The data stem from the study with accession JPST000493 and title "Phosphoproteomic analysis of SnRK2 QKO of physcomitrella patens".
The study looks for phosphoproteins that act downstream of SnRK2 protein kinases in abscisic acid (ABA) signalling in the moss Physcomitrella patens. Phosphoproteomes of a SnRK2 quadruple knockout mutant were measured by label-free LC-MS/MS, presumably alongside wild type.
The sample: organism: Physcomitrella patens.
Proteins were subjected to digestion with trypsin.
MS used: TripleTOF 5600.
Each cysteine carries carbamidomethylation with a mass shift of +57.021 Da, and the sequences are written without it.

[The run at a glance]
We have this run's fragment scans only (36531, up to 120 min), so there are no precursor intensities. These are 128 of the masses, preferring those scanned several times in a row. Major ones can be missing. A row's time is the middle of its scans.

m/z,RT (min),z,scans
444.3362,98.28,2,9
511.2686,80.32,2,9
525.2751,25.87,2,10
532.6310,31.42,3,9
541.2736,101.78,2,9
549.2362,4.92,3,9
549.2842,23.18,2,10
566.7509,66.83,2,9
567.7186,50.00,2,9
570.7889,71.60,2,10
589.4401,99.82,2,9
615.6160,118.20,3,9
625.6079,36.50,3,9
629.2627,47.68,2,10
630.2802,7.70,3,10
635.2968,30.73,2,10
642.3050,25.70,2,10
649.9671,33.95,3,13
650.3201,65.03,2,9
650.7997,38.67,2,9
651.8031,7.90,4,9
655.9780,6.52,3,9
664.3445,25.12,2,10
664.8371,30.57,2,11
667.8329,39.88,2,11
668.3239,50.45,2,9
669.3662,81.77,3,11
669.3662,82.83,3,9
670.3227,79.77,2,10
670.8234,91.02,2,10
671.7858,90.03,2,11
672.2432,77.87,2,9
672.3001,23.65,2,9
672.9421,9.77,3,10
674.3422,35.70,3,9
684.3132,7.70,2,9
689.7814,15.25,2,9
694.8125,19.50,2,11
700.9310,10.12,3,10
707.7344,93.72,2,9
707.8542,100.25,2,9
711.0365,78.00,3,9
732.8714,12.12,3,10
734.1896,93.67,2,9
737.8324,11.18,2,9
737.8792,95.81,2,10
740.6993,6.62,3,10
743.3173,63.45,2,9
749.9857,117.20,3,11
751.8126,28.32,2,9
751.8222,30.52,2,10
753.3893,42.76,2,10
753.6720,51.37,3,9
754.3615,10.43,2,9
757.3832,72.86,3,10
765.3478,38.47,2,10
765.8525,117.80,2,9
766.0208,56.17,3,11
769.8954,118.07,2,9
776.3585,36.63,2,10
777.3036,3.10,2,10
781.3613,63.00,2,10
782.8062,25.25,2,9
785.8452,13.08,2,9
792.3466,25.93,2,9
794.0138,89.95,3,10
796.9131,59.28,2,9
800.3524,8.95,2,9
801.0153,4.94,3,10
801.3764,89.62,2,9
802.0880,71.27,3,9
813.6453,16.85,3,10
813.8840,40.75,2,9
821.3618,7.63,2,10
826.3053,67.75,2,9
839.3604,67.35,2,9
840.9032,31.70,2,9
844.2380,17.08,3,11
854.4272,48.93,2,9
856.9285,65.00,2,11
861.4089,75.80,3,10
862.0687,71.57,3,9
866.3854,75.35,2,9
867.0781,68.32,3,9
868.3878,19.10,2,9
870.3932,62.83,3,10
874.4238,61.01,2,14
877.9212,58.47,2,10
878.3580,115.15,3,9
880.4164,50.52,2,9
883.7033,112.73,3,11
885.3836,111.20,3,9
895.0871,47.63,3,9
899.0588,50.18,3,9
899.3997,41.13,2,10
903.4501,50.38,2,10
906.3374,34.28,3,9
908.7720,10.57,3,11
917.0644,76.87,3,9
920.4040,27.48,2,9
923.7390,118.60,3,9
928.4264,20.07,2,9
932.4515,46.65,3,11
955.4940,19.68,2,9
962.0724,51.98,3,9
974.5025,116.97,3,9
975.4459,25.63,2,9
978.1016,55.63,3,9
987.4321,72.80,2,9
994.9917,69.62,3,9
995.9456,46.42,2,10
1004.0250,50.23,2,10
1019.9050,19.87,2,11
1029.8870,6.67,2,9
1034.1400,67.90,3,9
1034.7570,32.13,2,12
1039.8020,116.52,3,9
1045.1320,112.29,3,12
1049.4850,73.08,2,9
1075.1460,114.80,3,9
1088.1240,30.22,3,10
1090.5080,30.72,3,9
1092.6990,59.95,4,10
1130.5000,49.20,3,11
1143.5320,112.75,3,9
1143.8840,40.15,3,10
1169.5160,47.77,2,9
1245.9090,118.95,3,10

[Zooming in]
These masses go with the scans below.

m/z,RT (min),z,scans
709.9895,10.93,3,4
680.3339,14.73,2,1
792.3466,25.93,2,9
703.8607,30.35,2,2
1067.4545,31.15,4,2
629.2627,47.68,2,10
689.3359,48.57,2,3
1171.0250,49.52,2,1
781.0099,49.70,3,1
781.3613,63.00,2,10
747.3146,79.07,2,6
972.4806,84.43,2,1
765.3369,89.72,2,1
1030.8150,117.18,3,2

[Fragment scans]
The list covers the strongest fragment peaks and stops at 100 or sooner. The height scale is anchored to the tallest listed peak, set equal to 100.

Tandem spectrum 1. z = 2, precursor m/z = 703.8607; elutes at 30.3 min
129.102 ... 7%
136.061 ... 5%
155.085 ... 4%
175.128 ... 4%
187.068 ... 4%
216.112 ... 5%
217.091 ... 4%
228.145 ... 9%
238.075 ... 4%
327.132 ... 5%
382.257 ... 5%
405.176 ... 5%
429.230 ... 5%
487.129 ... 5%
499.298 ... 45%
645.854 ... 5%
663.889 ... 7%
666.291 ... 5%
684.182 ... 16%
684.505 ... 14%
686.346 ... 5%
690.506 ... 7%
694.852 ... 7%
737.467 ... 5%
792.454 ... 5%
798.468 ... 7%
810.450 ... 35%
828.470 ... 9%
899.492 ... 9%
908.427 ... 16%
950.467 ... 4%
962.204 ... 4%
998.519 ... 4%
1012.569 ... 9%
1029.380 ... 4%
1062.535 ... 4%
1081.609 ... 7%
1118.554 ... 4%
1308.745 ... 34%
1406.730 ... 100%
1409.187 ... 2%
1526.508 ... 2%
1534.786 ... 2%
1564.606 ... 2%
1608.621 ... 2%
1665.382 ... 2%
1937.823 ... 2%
Annotated peaks:
499.298 → y4
899.492 → y8
1012.569 → y9 +L
228.145 → b2 +AR
908.427 → b8
1118.554 → b10 +PL
1081.609 → y10-98
810.450 → b8-98
694.852 → p-18^2+
Match: ARS[Phospho]LTLADPLNR
Confidence: 90%

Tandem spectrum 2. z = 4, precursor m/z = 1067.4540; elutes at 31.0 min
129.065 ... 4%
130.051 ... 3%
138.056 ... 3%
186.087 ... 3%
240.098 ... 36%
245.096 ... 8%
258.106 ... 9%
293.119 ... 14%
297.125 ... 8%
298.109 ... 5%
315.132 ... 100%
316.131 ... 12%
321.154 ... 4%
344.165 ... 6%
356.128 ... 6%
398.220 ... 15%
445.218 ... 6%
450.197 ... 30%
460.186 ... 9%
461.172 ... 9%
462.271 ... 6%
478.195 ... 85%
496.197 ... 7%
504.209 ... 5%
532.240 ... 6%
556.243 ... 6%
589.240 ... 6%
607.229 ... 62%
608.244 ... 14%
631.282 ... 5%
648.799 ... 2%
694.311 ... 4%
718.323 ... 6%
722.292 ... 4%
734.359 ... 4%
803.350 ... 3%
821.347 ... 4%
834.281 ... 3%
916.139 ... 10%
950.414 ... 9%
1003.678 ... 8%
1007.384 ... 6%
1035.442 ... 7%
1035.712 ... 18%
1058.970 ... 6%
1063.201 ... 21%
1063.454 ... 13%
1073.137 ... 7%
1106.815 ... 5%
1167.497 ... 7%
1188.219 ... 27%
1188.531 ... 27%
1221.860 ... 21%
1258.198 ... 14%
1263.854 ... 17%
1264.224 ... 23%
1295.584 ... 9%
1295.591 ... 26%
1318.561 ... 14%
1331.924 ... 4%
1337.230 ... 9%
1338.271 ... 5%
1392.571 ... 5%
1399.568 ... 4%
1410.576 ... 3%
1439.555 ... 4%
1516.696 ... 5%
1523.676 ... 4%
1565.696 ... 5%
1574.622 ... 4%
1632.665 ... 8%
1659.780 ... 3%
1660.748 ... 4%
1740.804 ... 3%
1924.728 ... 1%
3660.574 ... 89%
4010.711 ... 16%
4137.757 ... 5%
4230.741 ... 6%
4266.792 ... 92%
Annotated peaks:
398.220 → y4
1295.584 → y12
1410.576 → y13 +D
1523.676 → y14 +I
1660.748 → y15 +H
3660.574 → y34
1263.854 → y35^3+ +E
1337.230 → y37^3+ +GY
4137.757 → y38 +Q
130.051 → b1 +[Acetyl]-S
258.106 → b2 +Q
315.132 → b3 +G
478.195 → b4 +Y
607.229 → b5 +E
1392.571 → y13-18
1058.970 → y20-17^2+
1516.696 → y29-17^2+
1659.780 → y32-98^2+
240.098 → b2-18
297.125 → b3-18
298.109 → b3-17
460.186 → b4-18
461.172 → b4-17
834.281 → b7-17
450.197 → a4
1063.201 → p-17^4+
4266.792 → p
186.087 → internal QG
245.096 → internal PM[Oxidation]
344.165 → internal PM[Oxidation]V
1063.454 → p-17^4+ iso1
Match: [Acetyl]-SQGYEPM[Oxidation]VTS[Phospho]GEQQTGLTTAESADHIDPNSPSYHDGGHK
Confidence: 30%
Other candidates: [Acetyl]-SQGYEPM[Oxidation]VT[Phospho]SGEQQTGLTTAESADHIDPNSPSYHDGGHK (prob. 20%); [Acetyl]-SQGYEPM[Oxidation]VTSGEQQTGLT[Phospho]TAESADHIDPNSPSYHDGGHK (prob. 10%); [Acetyl]-SQGYEPM[Oxidation]VTSGEQQTGLTTAES[Phospho]ADHIDPNSPSYHDGGHK (prob. 10%); none of these (prob. 30%)
Too few site-determining ions to place the modification firmly.

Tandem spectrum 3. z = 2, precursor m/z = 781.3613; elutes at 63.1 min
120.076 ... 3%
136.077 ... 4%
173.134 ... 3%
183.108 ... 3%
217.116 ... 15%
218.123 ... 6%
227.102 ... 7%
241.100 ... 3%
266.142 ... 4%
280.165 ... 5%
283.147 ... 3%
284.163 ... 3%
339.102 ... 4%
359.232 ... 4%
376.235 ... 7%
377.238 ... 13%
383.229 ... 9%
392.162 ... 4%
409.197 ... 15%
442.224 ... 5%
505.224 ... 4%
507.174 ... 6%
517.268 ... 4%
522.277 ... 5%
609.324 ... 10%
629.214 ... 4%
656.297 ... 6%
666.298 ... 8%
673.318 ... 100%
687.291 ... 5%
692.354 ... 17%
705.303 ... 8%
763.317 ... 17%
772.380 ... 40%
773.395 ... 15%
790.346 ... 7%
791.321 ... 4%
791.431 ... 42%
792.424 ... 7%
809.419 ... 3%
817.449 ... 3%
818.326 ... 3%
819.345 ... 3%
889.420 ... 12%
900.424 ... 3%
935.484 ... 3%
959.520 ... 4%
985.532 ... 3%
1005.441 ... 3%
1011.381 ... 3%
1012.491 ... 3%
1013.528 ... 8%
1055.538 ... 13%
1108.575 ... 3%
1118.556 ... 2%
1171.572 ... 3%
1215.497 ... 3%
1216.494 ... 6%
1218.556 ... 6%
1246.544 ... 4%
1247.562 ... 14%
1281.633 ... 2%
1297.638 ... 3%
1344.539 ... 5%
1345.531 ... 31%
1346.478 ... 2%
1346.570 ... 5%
Annotated peaks:
505.224 → y5
673.318 → y7 +PA
772.380 → y8 +V
1055.538 → y11 +PSV
1281.633 → y13 +PE
790.346 → b7
889.420 → b8 +V
656.297 → y7-17
280.165 → b3-98
692.354 → b7-98
791.431 → b8-98
959.520 → b10-98
227.102 → internal PE
284.163 → internal PSV
383.229 → internal PSVV
609.324 → internal PEPSVV
Match: S[Phospho]LPEPSVVPANGSLD
Confidence: 90%

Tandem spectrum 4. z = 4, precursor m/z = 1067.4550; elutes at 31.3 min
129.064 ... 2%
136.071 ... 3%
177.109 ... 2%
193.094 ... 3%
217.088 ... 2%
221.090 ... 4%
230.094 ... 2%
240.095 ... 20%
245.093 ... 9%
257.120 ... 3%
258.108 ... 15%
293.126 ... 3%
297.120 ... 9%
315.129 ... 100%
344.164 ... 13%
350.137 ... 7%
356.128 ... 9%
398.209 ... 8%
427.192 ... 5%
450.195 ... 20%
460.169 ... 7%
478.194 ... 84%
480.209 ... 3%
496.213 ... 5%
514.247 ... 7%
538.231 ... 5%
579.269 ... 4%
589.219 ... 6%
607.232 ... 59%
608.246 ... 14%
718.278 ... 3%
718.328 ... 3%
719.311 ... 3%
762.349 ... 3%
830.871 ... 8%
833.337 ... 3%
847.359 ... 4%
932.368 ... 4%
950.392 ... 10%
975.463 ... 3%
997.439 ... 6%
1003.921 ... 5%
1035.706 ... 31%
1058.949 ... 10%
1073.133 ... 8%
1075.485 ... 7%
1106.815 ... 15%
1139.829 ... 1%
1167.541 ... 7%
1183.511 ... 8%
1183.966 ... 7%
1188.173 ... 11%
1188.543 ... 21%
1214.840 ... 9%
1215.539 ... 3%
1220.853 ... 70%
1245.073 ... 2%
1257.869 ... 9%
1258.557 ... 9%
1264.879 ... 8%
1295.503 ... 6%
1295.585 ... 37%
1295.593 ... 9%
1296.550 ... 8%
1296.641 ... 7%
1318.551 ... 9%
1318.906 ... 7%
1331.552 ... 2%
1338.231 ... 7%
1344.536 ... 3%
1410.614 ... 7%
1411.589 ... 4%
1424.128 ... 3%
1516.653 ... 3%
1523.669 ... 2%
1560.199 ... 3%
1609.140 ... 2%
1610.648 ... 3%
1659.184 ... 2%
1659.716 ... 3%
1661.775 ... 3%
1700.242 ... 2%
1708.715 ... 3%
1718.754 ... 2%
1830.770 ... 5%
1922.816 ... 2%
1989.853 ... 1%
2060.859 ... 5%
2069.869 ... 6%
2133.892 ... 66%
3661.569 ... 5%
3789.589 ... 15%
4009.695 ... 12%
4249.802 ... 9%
Annotated peaks:
398.209 → y4
257.120 → y5^2+ +D
997.439 → y9
1295.585 → y12 +PNS
1410.614 → y13 +D
1523.669 → y14 +I
762.349 → y14^2+
830.871 → y15^2+ +H
1659.184 → y31^2+
1708.715 → y32^2+ +V
1830.770 → y34^2+ +PM[Oxidation]
1220.853 → y34^3+
3789.589 → y35 +E
4009.695 → y37 +GY
258.108 → b2 +[Acetyl]-SQ
315.129 → b3 +G
478.194 → b4 +Y
607.232 → b5 +E
950.392 → b8 +PM[Oxidation]V
2133.892 → b19
2060.859 → b38^2+
496.213 → y5-17
1058.949 → y20-17^2+
1245.073 → y24-17^2+
1516.653 → y29-17^2+
1659.716 → y32-98^2+
1700.242 → y32-17^2+
240.095 → b2-18
297.120 → b3-18
589.219 → b5-18
932.368 → b8-18
2069.869 → b19-64
450.195 → a4
221.090 → internal GY
245.093 → internal PM[Oxidation]
344.164 → internal PM[Oxidation]V
Match: [Acetyl]-SQGYEPM[Oxidation]VTS[Phospho]GEQQTGLTTAESADHIDPNSPSYHDGGHK
Confidence: 25%
Other candidates: [Acetyl]-SQGYEPM[Oxidation]VTSGEQQTGLTTAES[Phospho]ADHIDPNSPSYHDGGHK (prob. 15%); [Acetyl]-SQGYEPM[Oxidation]VTSGEQQTGLT[Phospho]TAESADHIDPNSPSYHDGGHK (prob. 15%); [Acetyl]-SQGYEPM[Oxidation]VTSGEQQTGLTT[Phospho]AESADHIDPNSPSYHDGGHK (prob. 15%); none of these (prob. 30%)
Too few site-determining ions to place the modification firmly.

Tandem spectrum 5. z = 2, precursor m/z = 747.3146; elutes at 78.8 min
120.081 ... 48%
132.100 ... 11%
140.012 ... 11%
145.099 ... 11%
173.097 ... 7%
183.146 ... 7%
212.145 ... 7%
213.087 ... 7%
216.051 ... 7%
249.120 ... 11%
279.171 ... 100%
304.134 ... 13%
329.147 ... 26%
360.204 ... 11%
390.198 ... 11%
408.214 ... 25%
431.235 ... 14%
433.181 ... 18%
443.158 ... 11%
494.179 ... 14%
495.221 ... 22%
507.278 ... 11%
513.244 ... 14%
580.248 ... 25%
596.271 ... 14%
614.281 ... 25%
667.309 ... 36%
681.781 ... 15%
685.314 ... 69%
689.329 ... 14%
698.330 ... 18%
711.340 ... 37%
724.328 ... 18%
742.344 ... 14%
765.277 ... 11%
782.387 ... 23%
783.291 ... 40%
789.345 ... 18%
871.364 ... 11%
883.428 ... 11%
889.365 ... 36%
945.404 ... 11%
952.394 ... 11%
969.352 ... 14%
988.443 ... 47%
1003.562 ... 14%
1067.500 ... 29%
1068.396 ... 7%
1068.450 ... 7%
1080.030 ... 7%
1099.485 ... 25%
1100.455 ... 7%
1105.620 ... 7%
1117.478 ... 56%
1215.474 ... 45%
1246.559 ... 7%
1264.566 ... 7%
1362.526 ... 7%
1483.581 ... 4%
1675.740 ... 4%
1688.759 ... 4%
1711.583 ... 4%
Annotated peaks:
132.100 → y1 +L
279.171 → y2 +F
408.214 → y3 +E
507.278 → y4 +V
711.340 → y6 +GM[Oxidation]
782.387 → y7 +A
883.428 → y8 +T
1067.500 → y10 +PS
783.291 → b8
1215.474 → b12
1362.526 → b13 +F
390.198 → y3-18
329.147 → b4-98
614.281 → b7-98
685.314 → b8-98
765.277 → b8-18
742.344 → b9-98
889.365 → b10-98
969.352 → b10-18
988.443 → b11-98
1068.396 → b11-18
1117.478 → b12-98
1264.566 → b13-98
145.099 → a2
698.330 → p-98^2+
304.134 → internal GM[Oxidation]V
120.081 → F immonium
Match: TASS[Phospho]PSTAGM[Oxidation]VEFL
Confidence: 55%
Other candidates: T[Phospho]ASSPSTAGM[Oxidation]VEFL (prob. 35%); TAS[Phospho]SPSTAGM[Oxidation]VEFL (prob. 5%)
Too few site-determining ions to place the modification firmly.

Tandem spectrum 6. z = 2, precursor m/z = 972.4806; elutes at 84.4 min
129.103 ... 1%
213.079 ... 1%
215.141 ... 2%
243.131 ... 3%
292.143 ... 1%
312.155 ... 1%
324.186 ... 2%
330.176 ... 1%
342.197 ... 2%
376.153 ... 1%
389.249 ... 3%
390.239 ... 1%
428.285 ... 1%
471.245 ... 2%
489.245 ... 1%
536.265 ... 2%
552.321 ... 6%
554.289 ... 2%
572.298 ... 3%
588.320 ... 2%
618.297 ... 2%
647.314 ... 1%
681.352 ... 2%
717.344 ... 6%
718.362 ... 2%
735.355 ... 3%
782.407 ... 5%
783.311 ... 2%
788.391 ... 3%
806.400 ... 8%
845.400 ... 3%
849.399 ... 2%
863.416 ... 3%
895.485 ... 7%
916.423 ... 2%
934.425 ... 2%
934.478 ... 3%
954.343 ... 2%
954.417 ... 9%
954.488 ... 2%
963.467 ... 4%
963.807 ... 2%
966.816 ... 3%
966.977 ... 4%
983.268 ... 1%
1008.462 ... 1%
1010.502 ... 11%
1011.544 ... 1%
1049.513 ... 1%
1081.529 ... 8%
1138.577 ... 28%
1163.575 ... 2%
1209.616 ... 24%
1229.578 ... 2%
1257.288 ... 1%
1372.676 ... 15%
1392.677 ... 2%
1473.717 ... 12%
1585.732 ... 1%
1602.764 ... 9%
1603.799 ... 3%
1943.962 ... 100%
Annotated peaks:
389.249 → y3 +TLR
552.321 → y4 +Y
681.352 → y5 +E
782.407 → y6 +T
895.485 → y7 +L
1010.502 → y8 +D
1138.577 → y10 +GA
1209.616 → y11 +A
1372.676 → y12 +Y
1473.717 → y13 +T
1602.764 → y14 +E
243.131 → b2 +EL
342.197 → b3 +V
471.245 → b4 +E
572.298 → b5 +T
735.355 → b6 +Y
806.400 → b7 +A
863.416 → b8 +G
1392.677 → b13
1585.732 → y14-17
324.186 → b3-18
554.289 → b5-18
717.344 → b6-18
788.391 → b7-18
845.400 → b8-18
215.141 → a2
963.467 → p-18^2+
1943.962 → p
Match: ELVETYAGADLTEYTLR
Confidence: 99%

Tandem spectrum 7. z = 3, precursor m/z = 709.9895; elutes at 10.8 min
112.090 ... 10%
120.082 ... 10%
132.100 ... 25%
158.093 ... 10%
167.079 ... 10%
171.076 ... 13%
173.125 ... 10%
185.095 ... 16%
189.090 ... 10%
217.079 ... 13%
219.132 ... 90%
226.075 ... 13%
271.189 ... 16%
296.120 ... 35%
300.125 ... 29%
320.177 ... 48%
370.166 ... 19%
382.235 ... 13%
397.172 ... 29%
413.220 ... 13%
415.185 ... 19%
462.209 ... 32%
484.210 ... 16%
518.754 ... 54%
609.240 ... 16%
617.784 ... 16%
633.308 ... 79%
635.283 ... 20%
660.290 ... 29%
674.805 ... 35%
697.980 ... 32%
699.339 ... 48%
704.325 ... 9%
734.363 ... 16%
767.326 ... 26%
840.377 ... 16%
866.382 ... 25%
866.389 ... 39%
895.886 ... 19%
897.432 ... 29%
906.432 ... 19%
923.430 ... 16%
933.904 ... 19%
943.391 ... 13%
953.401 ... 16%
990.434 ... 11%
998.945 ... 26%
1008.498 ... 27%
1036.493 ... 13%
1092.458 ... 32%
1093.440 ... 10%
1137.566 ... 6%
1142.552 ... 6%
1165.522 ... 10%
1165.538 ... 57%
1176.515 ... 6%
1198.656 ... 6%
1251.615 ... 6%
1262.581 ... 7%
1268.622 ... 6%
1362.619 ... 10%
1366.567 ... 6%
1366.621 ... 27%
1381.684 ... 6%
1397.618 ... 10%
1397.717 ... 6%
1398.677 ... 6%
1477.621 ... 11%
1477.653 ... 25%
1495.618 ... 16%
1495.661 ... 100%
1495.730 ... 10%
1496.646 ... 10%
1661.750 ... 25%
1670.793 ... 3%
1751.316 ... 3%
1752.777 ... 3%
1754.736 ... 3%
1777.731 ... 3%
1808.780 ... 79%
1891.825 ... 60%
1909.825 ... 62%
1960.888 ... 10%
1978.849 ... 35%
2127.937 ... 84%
Annotated peaks:
132.100 → y1 +L
219.132 → y2 +S
320.177 → y3 +T
633.308 → y6 +PSE
1092.458 → y10
1262.581 → y12 +GI
609.240 → b4
767.326 → b6 +SA
866.389 → b7 +V
462.209 → b8^2+ +G
1036.493 → b9 +I
518.754 → b9^2+
1165.538 → b10 +E
1366.621 → b12 +SN
1495.661 → b13 +E
840.377 → b15^2+ +PS
1808.780 → b16 +E
1909.825 → b17 +T
998.945 → b18^2+ +S
382.235 → b3-98
296.120 → b4-18^2+
413.220 → b8-98^2+
617.784 → b11-18^2+
1268.622 → b12-98
674.805 → b12-18^2+
1477.653 → b13-18
699.339 → b13-98^2+
1661.750 → b15-18
895.886 → b16-18^2+
1891.825 → b17-18
906.432 → b17-98^2+
1978.849 → b18-18
990.434 → b18-17^2+
1008.498 → a9
704.325 → p-17^3+
415.185 → internal PSET
Match: RRS[Phospho]ESAVGIESNEPSETSL
Confidence: 65%
Other candidates: RRSES[Phospho]AVGIESNEPSETSL (prob. 35%)
Too few site-determining ions to place the modification firmly.

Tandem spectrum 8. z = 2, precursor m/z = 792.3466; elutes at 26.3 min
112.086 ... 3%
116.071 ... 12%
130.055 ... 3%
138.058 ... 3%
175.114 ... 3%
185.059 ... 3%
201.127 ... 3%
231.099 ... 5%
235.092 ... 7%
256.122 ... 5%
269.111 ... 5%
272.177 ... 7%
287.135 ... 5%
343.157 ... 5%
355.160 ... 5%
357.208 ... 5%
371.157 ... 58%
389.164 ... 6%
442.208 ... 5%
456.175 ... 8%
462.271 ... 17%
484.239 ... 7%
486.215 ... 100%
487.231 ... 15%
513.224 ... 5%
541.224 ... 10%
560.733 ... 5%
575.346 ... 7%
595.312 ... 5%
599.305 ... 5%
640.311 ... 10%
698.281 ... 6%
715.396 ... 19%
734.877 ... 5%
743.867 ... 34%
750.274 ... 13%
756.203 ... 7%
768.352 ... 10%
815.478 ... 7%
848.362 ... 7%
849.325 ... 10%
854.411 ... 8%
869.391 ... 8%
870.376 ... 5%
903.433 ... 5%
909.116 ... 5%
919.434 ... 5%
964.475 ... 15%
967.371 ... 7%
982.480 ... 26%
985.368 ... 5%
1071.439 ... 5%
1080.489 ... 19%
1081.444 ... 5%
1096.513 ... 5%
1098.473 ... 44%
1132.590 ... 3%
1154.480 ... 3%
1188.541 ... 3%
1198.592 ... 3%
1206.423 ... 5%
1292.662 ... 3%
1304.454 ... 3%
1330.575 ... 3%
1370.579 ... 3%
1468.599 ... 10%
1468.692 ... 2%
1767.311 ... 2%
Annotated peaks:
116.071 → y1 +P
231.099 → y2 +D
389.164 → y4 +TG
486.215 → y5 +P
599.305 → y6 +I
985.368 → b9
1098.473 → b10 +I
1468.599 → b14
371.157 → y4-18
343.157 → b4-98
967.371 → b9-18
1081.444 → b10-17
1198.592 → b12-98
Match: VSS[Phospho]SSDLQTIPTGDP
Confidence: 25%
Other candidates: VS[Phospho]SSSDLQTIPTGDP (prob. 20%); VSSS[Phospho]SDLQTIPTGDP (prob. 20%); VSSSS[Phospho]DLQTIPTGDP (prob. 15%); none of these (prob. 20%)
Too few site-determining ions to place the modification firmly.

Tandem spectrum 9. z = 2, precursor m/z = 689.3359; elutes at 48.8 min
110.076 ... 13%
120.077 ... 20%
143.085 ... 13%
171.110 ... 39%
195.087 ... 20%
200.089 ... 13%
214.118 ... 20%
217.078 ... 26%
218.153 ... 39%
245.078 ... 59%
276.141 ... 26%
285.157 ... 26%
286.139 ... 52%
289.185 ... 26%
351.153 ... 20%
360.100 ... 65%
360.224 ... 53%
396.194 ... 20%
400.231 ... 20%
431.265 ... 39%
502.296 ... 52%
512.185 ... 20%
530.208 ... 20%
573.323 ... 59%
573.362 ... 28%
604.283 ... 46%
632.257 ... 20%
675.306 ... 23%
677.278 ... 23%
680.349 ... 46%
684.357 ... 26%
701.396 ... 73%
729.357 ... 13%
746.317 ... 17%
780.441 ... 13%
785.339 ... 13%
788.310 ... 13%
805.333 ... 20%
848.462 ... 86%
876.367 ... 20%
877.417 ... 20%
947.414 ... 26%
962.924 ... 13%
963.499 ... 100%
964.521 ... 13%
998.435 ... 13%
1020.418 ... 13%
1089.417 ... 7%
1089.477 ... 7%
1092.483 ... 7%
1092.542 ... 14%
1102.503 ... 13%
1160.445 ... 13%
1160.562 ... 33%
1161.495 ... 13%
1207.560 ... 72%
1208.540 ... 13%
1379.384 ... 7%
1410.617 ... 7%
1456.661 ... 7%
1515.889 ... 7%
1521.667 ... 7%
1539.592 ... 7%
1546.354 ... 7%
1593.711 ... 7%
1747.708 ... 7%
Annotated peaks:
218.153 → y2 +AK
289.185 → y3 +A
360.224 → y4 +A
431.265 → y5 +A
502.296 → y6 +A
701.396 → y8 +QA
848.462 → y9 +F
963.499 → y10 +D
1092.542 → y11 +E
1207.560 → y12 +D
604.283 → y12^2+
171.110 → b2 +GL
286.139 → b3 +D
530.208 → b5 +ED
677.278 → b6 +F
805.333 → b7 +Q
876.367 → b8 +A
947.414 → b9 +A
1089.477 → b11 +AA
684.357 → y8-17
788.310 → b7-17
214.118 → internal AAA
245.078 → internal DE
285.157 → internal AAAA
Match: GLDEDFQAAAAAAK
Confidence: 99%

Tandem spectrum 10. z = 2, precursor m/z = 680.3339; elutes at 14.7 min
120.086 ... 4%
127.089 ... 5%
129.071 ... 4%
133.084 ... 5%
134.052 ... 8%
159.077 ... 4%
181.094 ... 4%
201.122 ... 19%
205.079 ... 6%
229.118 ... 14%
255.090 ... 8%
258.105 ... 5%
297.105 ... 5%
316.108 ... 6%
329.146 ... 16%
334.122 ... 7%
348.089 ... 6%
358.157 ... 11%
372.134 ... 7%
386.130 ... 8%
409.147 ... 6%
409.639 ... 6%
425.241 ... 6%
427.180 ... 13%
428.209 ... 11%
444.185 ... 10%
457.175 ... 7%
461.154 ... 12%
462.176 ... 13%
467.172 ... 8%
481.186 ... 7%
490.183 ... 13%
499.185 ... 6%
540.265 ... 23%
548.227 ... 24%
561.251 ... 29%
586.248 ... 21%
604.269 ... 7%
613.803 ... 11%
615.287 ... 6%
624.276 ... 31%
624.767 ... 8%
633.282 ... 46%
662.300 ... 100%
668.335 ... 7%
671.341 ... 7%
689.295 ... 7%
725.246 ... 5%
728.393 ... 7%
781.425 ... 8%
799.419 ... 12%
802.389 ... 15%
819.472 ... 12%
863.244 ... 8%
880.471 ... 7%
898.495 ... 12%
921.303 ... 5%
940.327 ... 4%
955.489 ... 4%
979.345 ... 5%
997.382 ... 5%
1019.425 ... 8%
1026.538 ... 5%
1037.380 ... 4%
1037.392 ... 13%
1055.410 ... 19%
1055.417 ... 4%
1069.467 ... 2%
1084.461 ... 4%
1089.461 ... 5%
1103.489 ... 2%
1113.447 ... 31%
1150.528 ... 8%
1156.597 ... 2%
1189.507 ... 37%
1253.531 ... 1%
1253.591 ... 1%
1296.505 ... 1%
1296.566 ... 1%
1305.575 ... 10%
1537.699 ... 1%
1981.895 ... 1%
Annotated peaks:
205.079 → y2 +AD
334.122 → y3 +E
462.176 → y5 +GA
561.251 → y6 +V
689.295 → y8 +GA
802.389 → y9 +L
229.118 → b2 +DI
358.157 → b3 +E
728.393 → b7
799.419 → b8 +A
898.495 → b9 +V
955.489 → b10 +G
1026.538 → b11 +A
316.108 → y3-18
427.180 → b4-18
540.265 → b5-18
880.471 → b9-18
201.122 → a2
671.341 → p-18^2+
258.105 → internal GAE
329.146 → internal GAEA
Match: DIESILGAVGAEAD
Confidence: 99%

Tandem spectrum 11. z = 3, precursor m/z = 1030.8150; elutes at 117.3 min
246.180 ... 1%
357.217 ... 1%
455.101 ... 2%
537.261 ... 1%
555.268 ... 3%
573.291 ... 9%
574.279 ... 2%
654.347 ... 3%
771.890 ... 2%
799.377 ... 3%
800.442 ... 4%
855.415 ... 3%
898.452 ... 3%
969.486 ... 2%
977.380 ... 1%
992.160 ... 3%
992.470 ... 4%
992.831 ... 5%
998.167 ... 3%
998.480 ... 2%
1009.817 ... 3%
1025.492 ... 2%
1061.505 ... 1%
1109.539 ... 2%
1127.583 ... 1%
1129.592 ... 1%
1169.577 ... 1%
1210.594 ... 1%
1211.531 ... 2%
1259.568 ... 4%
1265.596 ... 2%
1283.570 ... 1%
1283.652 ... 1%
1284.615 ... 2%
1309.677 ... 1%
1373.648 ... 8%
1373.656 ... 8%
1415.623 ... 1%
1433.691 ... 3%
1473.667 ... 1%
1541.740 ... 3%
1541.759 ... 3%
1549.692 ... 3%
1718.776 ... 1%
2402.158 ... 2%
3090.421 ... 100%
Annotated peaks:
246.180 → y2 +VK
800.442 → y7
1129.592 → y10 +AEE
1373.656 → y12 +PM[Oxidation]
1541.759 → y14 +PA
855.415 → y16^2+ +PA
1259.568 → y24^2+
573.291 → b5
799.377 → b7 +PE
898.452 → b8 +V
969.486 → b9 +A
1549.692 → b15
357.217 → y3-18
1210.594 → y24-98^2+
555.268 → b5-18
1109.539 → b11-18
998.167 → p-98^3+
3090.421 → p
654.347 → internal PKAEEV
Match: KEESVPEVASASS[Phospho]PAPAPM[Oxidation]AEEPKAEEVK
Confidence: 70%
Other candidates: KEESVPEVASAS[Phospho]SPAPAPM[Oxidation]AEEPKAEEVK (prob. 15%); KEESVPEVAS[Phospho]ASSPAPAPM[Oxidation]AEEPKAEEVK (prob. 5%)
Too few site-determining ions to place the modification firmly.

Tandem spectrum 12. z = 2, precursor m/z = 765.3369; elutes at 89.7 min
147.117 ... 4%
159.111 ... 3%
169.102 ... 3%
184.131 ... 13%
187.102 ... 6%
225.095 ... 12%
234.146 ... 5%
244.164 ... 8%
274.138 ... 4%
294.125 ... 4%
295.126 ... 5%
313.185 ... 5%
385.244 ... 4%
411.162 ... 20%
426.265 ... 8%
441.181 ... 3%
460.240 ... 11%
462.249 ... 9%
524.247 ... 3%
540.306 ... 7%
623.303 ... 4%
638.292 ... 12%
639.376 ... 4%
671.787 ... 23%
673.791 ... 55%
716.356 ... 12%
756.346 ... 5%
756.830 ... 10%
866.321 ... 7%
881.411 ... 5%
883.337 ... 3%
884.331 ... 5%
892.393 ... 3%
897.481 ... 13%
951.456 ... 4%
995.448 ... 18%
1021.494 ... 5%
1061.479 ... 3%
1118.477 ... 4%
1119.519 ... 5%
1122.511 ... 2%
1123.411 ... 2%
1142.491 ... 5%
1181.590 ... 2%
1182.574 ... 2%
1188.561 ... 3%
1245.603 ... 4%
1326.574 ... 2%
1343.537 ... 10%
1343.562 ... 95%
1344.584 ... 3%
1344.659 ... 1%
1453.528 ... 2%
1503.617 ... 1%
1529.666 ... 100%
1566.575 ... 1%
Annotated peaks:
244.164 → y2 +PK
411.162 → y3 +S[Phospho]
524.247 → y4 +I
638.292 → y5 +N
881.411 → y8 +GSV
995.448 → y9 +N
1142.491 → y10 +M[Oxidation]
1343.562 → y12 +SN
274.138 → b3 +SVS
892.393 → b9
1119.519 → b11 +NI
313.185 → y3-98
426.265 → y4-98
540.306 → y5-98
639.376 → y6-98
897.481 → y9-98
1245.603 → y12-98
623.303 → y12-98^2+
1344.659 → y13-98
159.111 → a2
716.356 → p-98^2+
756.830 → p-17^2+
1529.666 → p
Match: SVSNM[Oxidation]NGSVNIS[Phospho]PK
Confidence: 99%

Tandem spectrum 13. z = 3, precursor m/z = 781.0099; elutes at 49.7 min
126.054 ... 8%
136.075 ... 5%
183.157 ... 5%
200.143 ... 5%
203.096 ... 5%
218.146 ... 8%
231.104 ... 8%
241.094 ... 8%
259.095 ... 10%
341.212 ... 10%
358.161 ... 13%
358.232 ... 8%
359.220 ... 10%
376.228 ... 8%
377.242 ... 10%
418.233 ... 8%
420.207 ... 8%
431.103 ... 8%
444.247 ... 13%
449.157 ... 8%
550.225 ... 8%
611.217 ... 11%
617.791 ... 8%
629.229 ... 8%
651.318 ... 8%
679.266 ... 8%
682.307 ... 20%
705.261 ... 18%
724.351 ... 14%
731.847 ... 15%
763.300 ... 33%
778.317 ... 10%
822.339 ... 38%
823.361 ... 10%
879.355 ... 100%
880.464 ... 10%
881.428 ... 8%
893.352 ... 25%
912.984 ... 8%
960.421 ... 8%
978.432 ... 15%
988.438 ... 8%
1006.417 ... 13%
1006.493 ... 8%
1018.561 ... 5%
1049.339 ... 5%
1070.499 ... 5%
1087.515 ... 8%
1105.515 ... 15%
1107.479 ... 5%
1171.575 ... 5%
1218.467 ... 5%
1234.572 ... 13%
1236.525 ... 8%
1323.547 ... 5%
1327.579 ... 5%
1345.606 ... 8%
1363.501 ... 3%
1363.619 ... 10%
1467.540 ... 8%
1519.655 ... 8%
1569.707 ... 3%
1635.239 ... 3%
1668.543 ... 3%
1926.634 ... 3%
Annotated peaks:
218.146 → y2 +AK
444.247 → y4 +PE
822.339 → y7 +PNS[Phospho]
879.355 → y8 +G
978.432 → y9 +V
1107.479 → y10 +E
1236.525 → y11 +E
550.225 → b5
679.266 → b6 +E
778.317 → b7 +V
893.352 → b8 +D
1105.515 → b10 +LV
1234.572 → b11 +E
1363.619 → b12 +E
1519.655 → b14 +VG
724.351 → y7-98
880.464 → y9-98
960.421 → y9-18
823.361 → y15-17^2+
988.438 → b9-18
1087.515 → b10-18
1345.606 → b12-18
259.095 → internal EE
358.161 → internal VEE
Match: M[Oxidation]ATETEVDLVEEVGPNS[Phospho]PEAK
Confidence: 99%

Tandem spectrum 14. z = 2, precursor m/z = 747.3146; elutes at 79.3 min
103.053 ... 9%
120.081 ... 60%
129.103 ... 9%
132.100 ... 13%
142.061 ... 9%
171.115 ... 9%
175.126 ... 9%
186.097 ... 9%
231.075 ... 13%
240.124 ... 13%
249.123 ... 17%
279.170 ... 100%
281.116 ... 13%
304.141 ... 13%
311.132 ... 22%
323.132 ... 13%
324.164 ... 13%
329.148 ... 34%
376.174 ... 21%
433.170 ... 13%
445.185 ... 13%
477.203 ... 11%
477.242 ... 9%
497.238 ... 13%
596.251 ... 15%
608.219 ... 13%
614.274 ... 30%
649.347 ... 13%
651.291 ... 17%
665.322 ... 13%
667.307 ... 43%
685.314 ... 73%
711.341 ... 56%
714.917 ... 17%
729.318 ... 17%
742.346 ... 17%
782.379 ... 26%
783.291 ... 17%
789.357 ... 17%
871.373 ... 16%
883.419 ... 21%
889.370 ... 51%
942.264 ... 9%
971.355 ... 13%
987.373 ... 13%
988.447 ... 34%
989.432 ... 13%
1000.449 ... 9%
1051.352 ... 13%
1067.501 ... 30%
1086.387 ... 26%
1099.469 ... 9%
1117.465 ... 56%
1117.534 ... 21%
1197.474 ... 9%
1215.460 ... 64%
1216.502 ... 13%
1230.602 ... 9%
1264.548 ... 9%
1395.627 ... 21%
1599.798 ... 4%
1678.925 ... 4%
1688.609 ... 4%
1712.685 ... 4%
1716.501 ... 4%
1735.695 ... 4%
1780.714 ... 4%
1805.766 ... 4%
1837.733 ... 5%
Annotated peaks:
132.100 → y1 +L
279.170 → y2 +F
711.341 → y6
782.379 → y7 +A
883.419 → y8 +T
1067.501 → y10 +PS
783.291 → b8
1215.460 → b12
1216.502 → y11-18
329.148 → b4-98
614.274 → b7-98
685.314 → b8-98
742.346 → b9-98
889.370 → b10-98
988.447 → b11-98
1117.465 → b12-98
1264.548 → b13-98
120.081 → F immonium
Match: TASS[Phospho]PSTAGM[Oxidation]VEFL
Confidence: 50%
Other candidates: T[Phospho]ASSPSTAGM[Oxidation]VEFL (prob. 45%); TAS[Phospho]SPSTAGM[Oxidation]VEFL (prob. 5%)
Too few site-determining ions to place the modification firmly.

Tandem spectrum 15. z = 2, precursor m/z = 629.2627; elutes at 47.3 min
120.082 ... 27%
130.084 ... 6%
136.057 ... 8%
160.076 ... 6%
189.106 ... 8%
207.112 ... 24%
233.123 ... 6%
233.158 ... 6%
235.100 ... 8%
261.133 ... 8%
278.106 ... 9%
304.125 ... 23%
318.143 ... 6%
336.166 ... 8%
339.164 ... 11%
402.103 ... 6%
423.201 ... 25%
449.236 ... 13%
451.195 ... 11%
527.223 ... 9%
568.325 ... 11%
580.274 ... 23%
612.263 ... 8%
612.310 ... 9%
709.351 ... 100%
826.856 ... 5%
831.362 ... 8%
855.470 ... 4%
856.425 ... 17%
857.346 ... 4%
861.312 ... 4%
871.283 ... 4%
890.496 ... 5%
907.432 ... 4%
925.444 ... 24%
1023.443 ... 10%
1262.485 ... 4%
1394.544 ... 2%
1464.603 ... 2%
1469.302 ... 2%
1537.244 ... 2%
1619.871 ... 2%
Annotated peaks:
449.236 → y5
612.310 → y6 +Y
709.351 → y7 +P
856.425 → y8 +F
402.103 → b3 +SFS[Phospho]
130.084 → y1-17
925.444 → y9-98
304.125 → b3-98
451.195 → b4-98
207.112 → a2
580.274 → p-98^2+
318.143 → internal PYG
120.082 → F immonium
Match: SFS[Phospho]FPYGGSTK
Confidence: 80%
Other candidates: S[Phospho]FSFPYGGSTK (prob. 20%)
Too few site-determining ions to place the modification firmly.

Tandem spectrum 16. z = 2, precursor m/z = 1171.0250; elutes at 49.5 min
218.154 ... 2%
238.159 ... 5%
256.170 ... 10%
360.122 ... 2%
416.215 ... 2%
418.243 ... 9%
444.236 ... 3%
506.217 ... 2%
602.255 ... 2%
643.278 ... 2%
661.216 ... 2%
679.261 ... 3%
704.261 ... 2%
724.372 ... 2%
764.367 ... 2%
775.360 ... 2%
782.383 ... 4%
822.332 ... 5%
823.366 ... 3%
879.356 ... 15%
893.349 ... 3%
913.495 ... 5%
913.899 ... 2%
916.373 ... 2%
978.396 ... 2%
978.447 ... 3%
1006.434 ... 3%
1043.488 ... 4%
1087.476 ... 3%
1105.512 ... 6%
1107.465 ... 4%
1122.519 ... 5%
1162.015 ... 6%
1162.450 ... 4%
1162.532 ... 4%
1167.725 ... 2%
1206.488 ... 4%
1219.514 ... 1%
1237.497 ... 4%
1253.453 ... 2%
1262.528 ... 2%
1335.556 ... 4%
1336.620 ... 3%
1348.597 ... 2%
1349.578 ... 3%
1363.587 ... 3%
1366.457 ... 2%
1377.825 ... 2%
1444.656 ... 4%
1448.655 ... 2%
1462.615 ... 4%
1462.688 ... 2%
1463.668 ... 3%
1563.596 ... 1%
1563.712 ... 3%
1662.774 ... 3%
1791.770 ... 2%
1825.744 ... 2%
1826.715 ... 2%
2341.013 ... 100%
Same neutral mass as scan 13, in a different charge state and at about the same time. Recurring here: that scan's b6, b8, b10, y7, y8, y9 and y10.
Annotated peaks:
218.154 → y2 +AK
822.332 → y7
879.356 → y8 +G
978.447 → y9 +V
1107.465 → y10 +E
1448.655 → y13 +LVE
1563.712 → y14 +D
1662.774 → y15 +V
1791.770 → y16 +E
679.261 → b6
893.349 → b8 +VD
1006.434 → b9 +L
1105.512 → b10 +V
1363.587 → b12 +EE
1462.688 → b13 +V
724.372 → y7-98
823.366 → y15-17^2+
1444.656 → b13-18
1162.015 → p-18^2+
2341.013 → p
Match: M[Oxidation]ATETEVDLVEEVGPNS[Phospho]PEAK
Confidence: 90%

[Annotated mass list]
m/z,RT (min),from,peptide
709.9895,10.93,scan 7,RRS[Phospho]ESAVGIESNEPSETSL (site uncertain)
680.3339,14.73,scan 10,DIESILGAVGAEAD
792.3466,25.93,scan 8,VSS[Phospho]SSDLQTIPTGDP (site uncertain)
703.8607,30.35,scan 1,ARS[Phospho]LTLADPLNR
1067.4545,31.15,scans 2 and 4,[Acetyl]-SQGYEPM[Oxidation]VTS[Phospho]GEQQTGLTTAESADHIDPNSPSYHDGGHK (only a guess)
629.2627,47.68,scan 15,SFS[Phospho]FPYGGSTK (site uncertain)
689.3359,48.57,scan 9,GLDEDFQAAAAAAK
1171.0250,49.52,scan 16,M[Oxidation]ATETEVDLVEEVGPNS[Phospho]PEAK
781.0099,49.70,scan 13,M[Oxidation]ATETEVDLVEEVGPNS[Phospho]PEAK
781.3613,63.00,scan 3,S[Phospho]LPEPSVVPANGSLD
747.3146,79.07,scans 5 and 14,TASS[Phospho]PSTAGM[Oxidation]VEFL (site uncertain)
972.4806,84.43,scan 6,ELVETYAGADLTEYTLR
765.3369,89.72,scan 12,SVSNM[Oxidation]NGSVNIS[Phospho]PK
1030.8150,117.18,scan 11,KEESVPEVASASS[Phospho]PAPAPM[Oxidation]AEEPKAEEVK (site uncertain)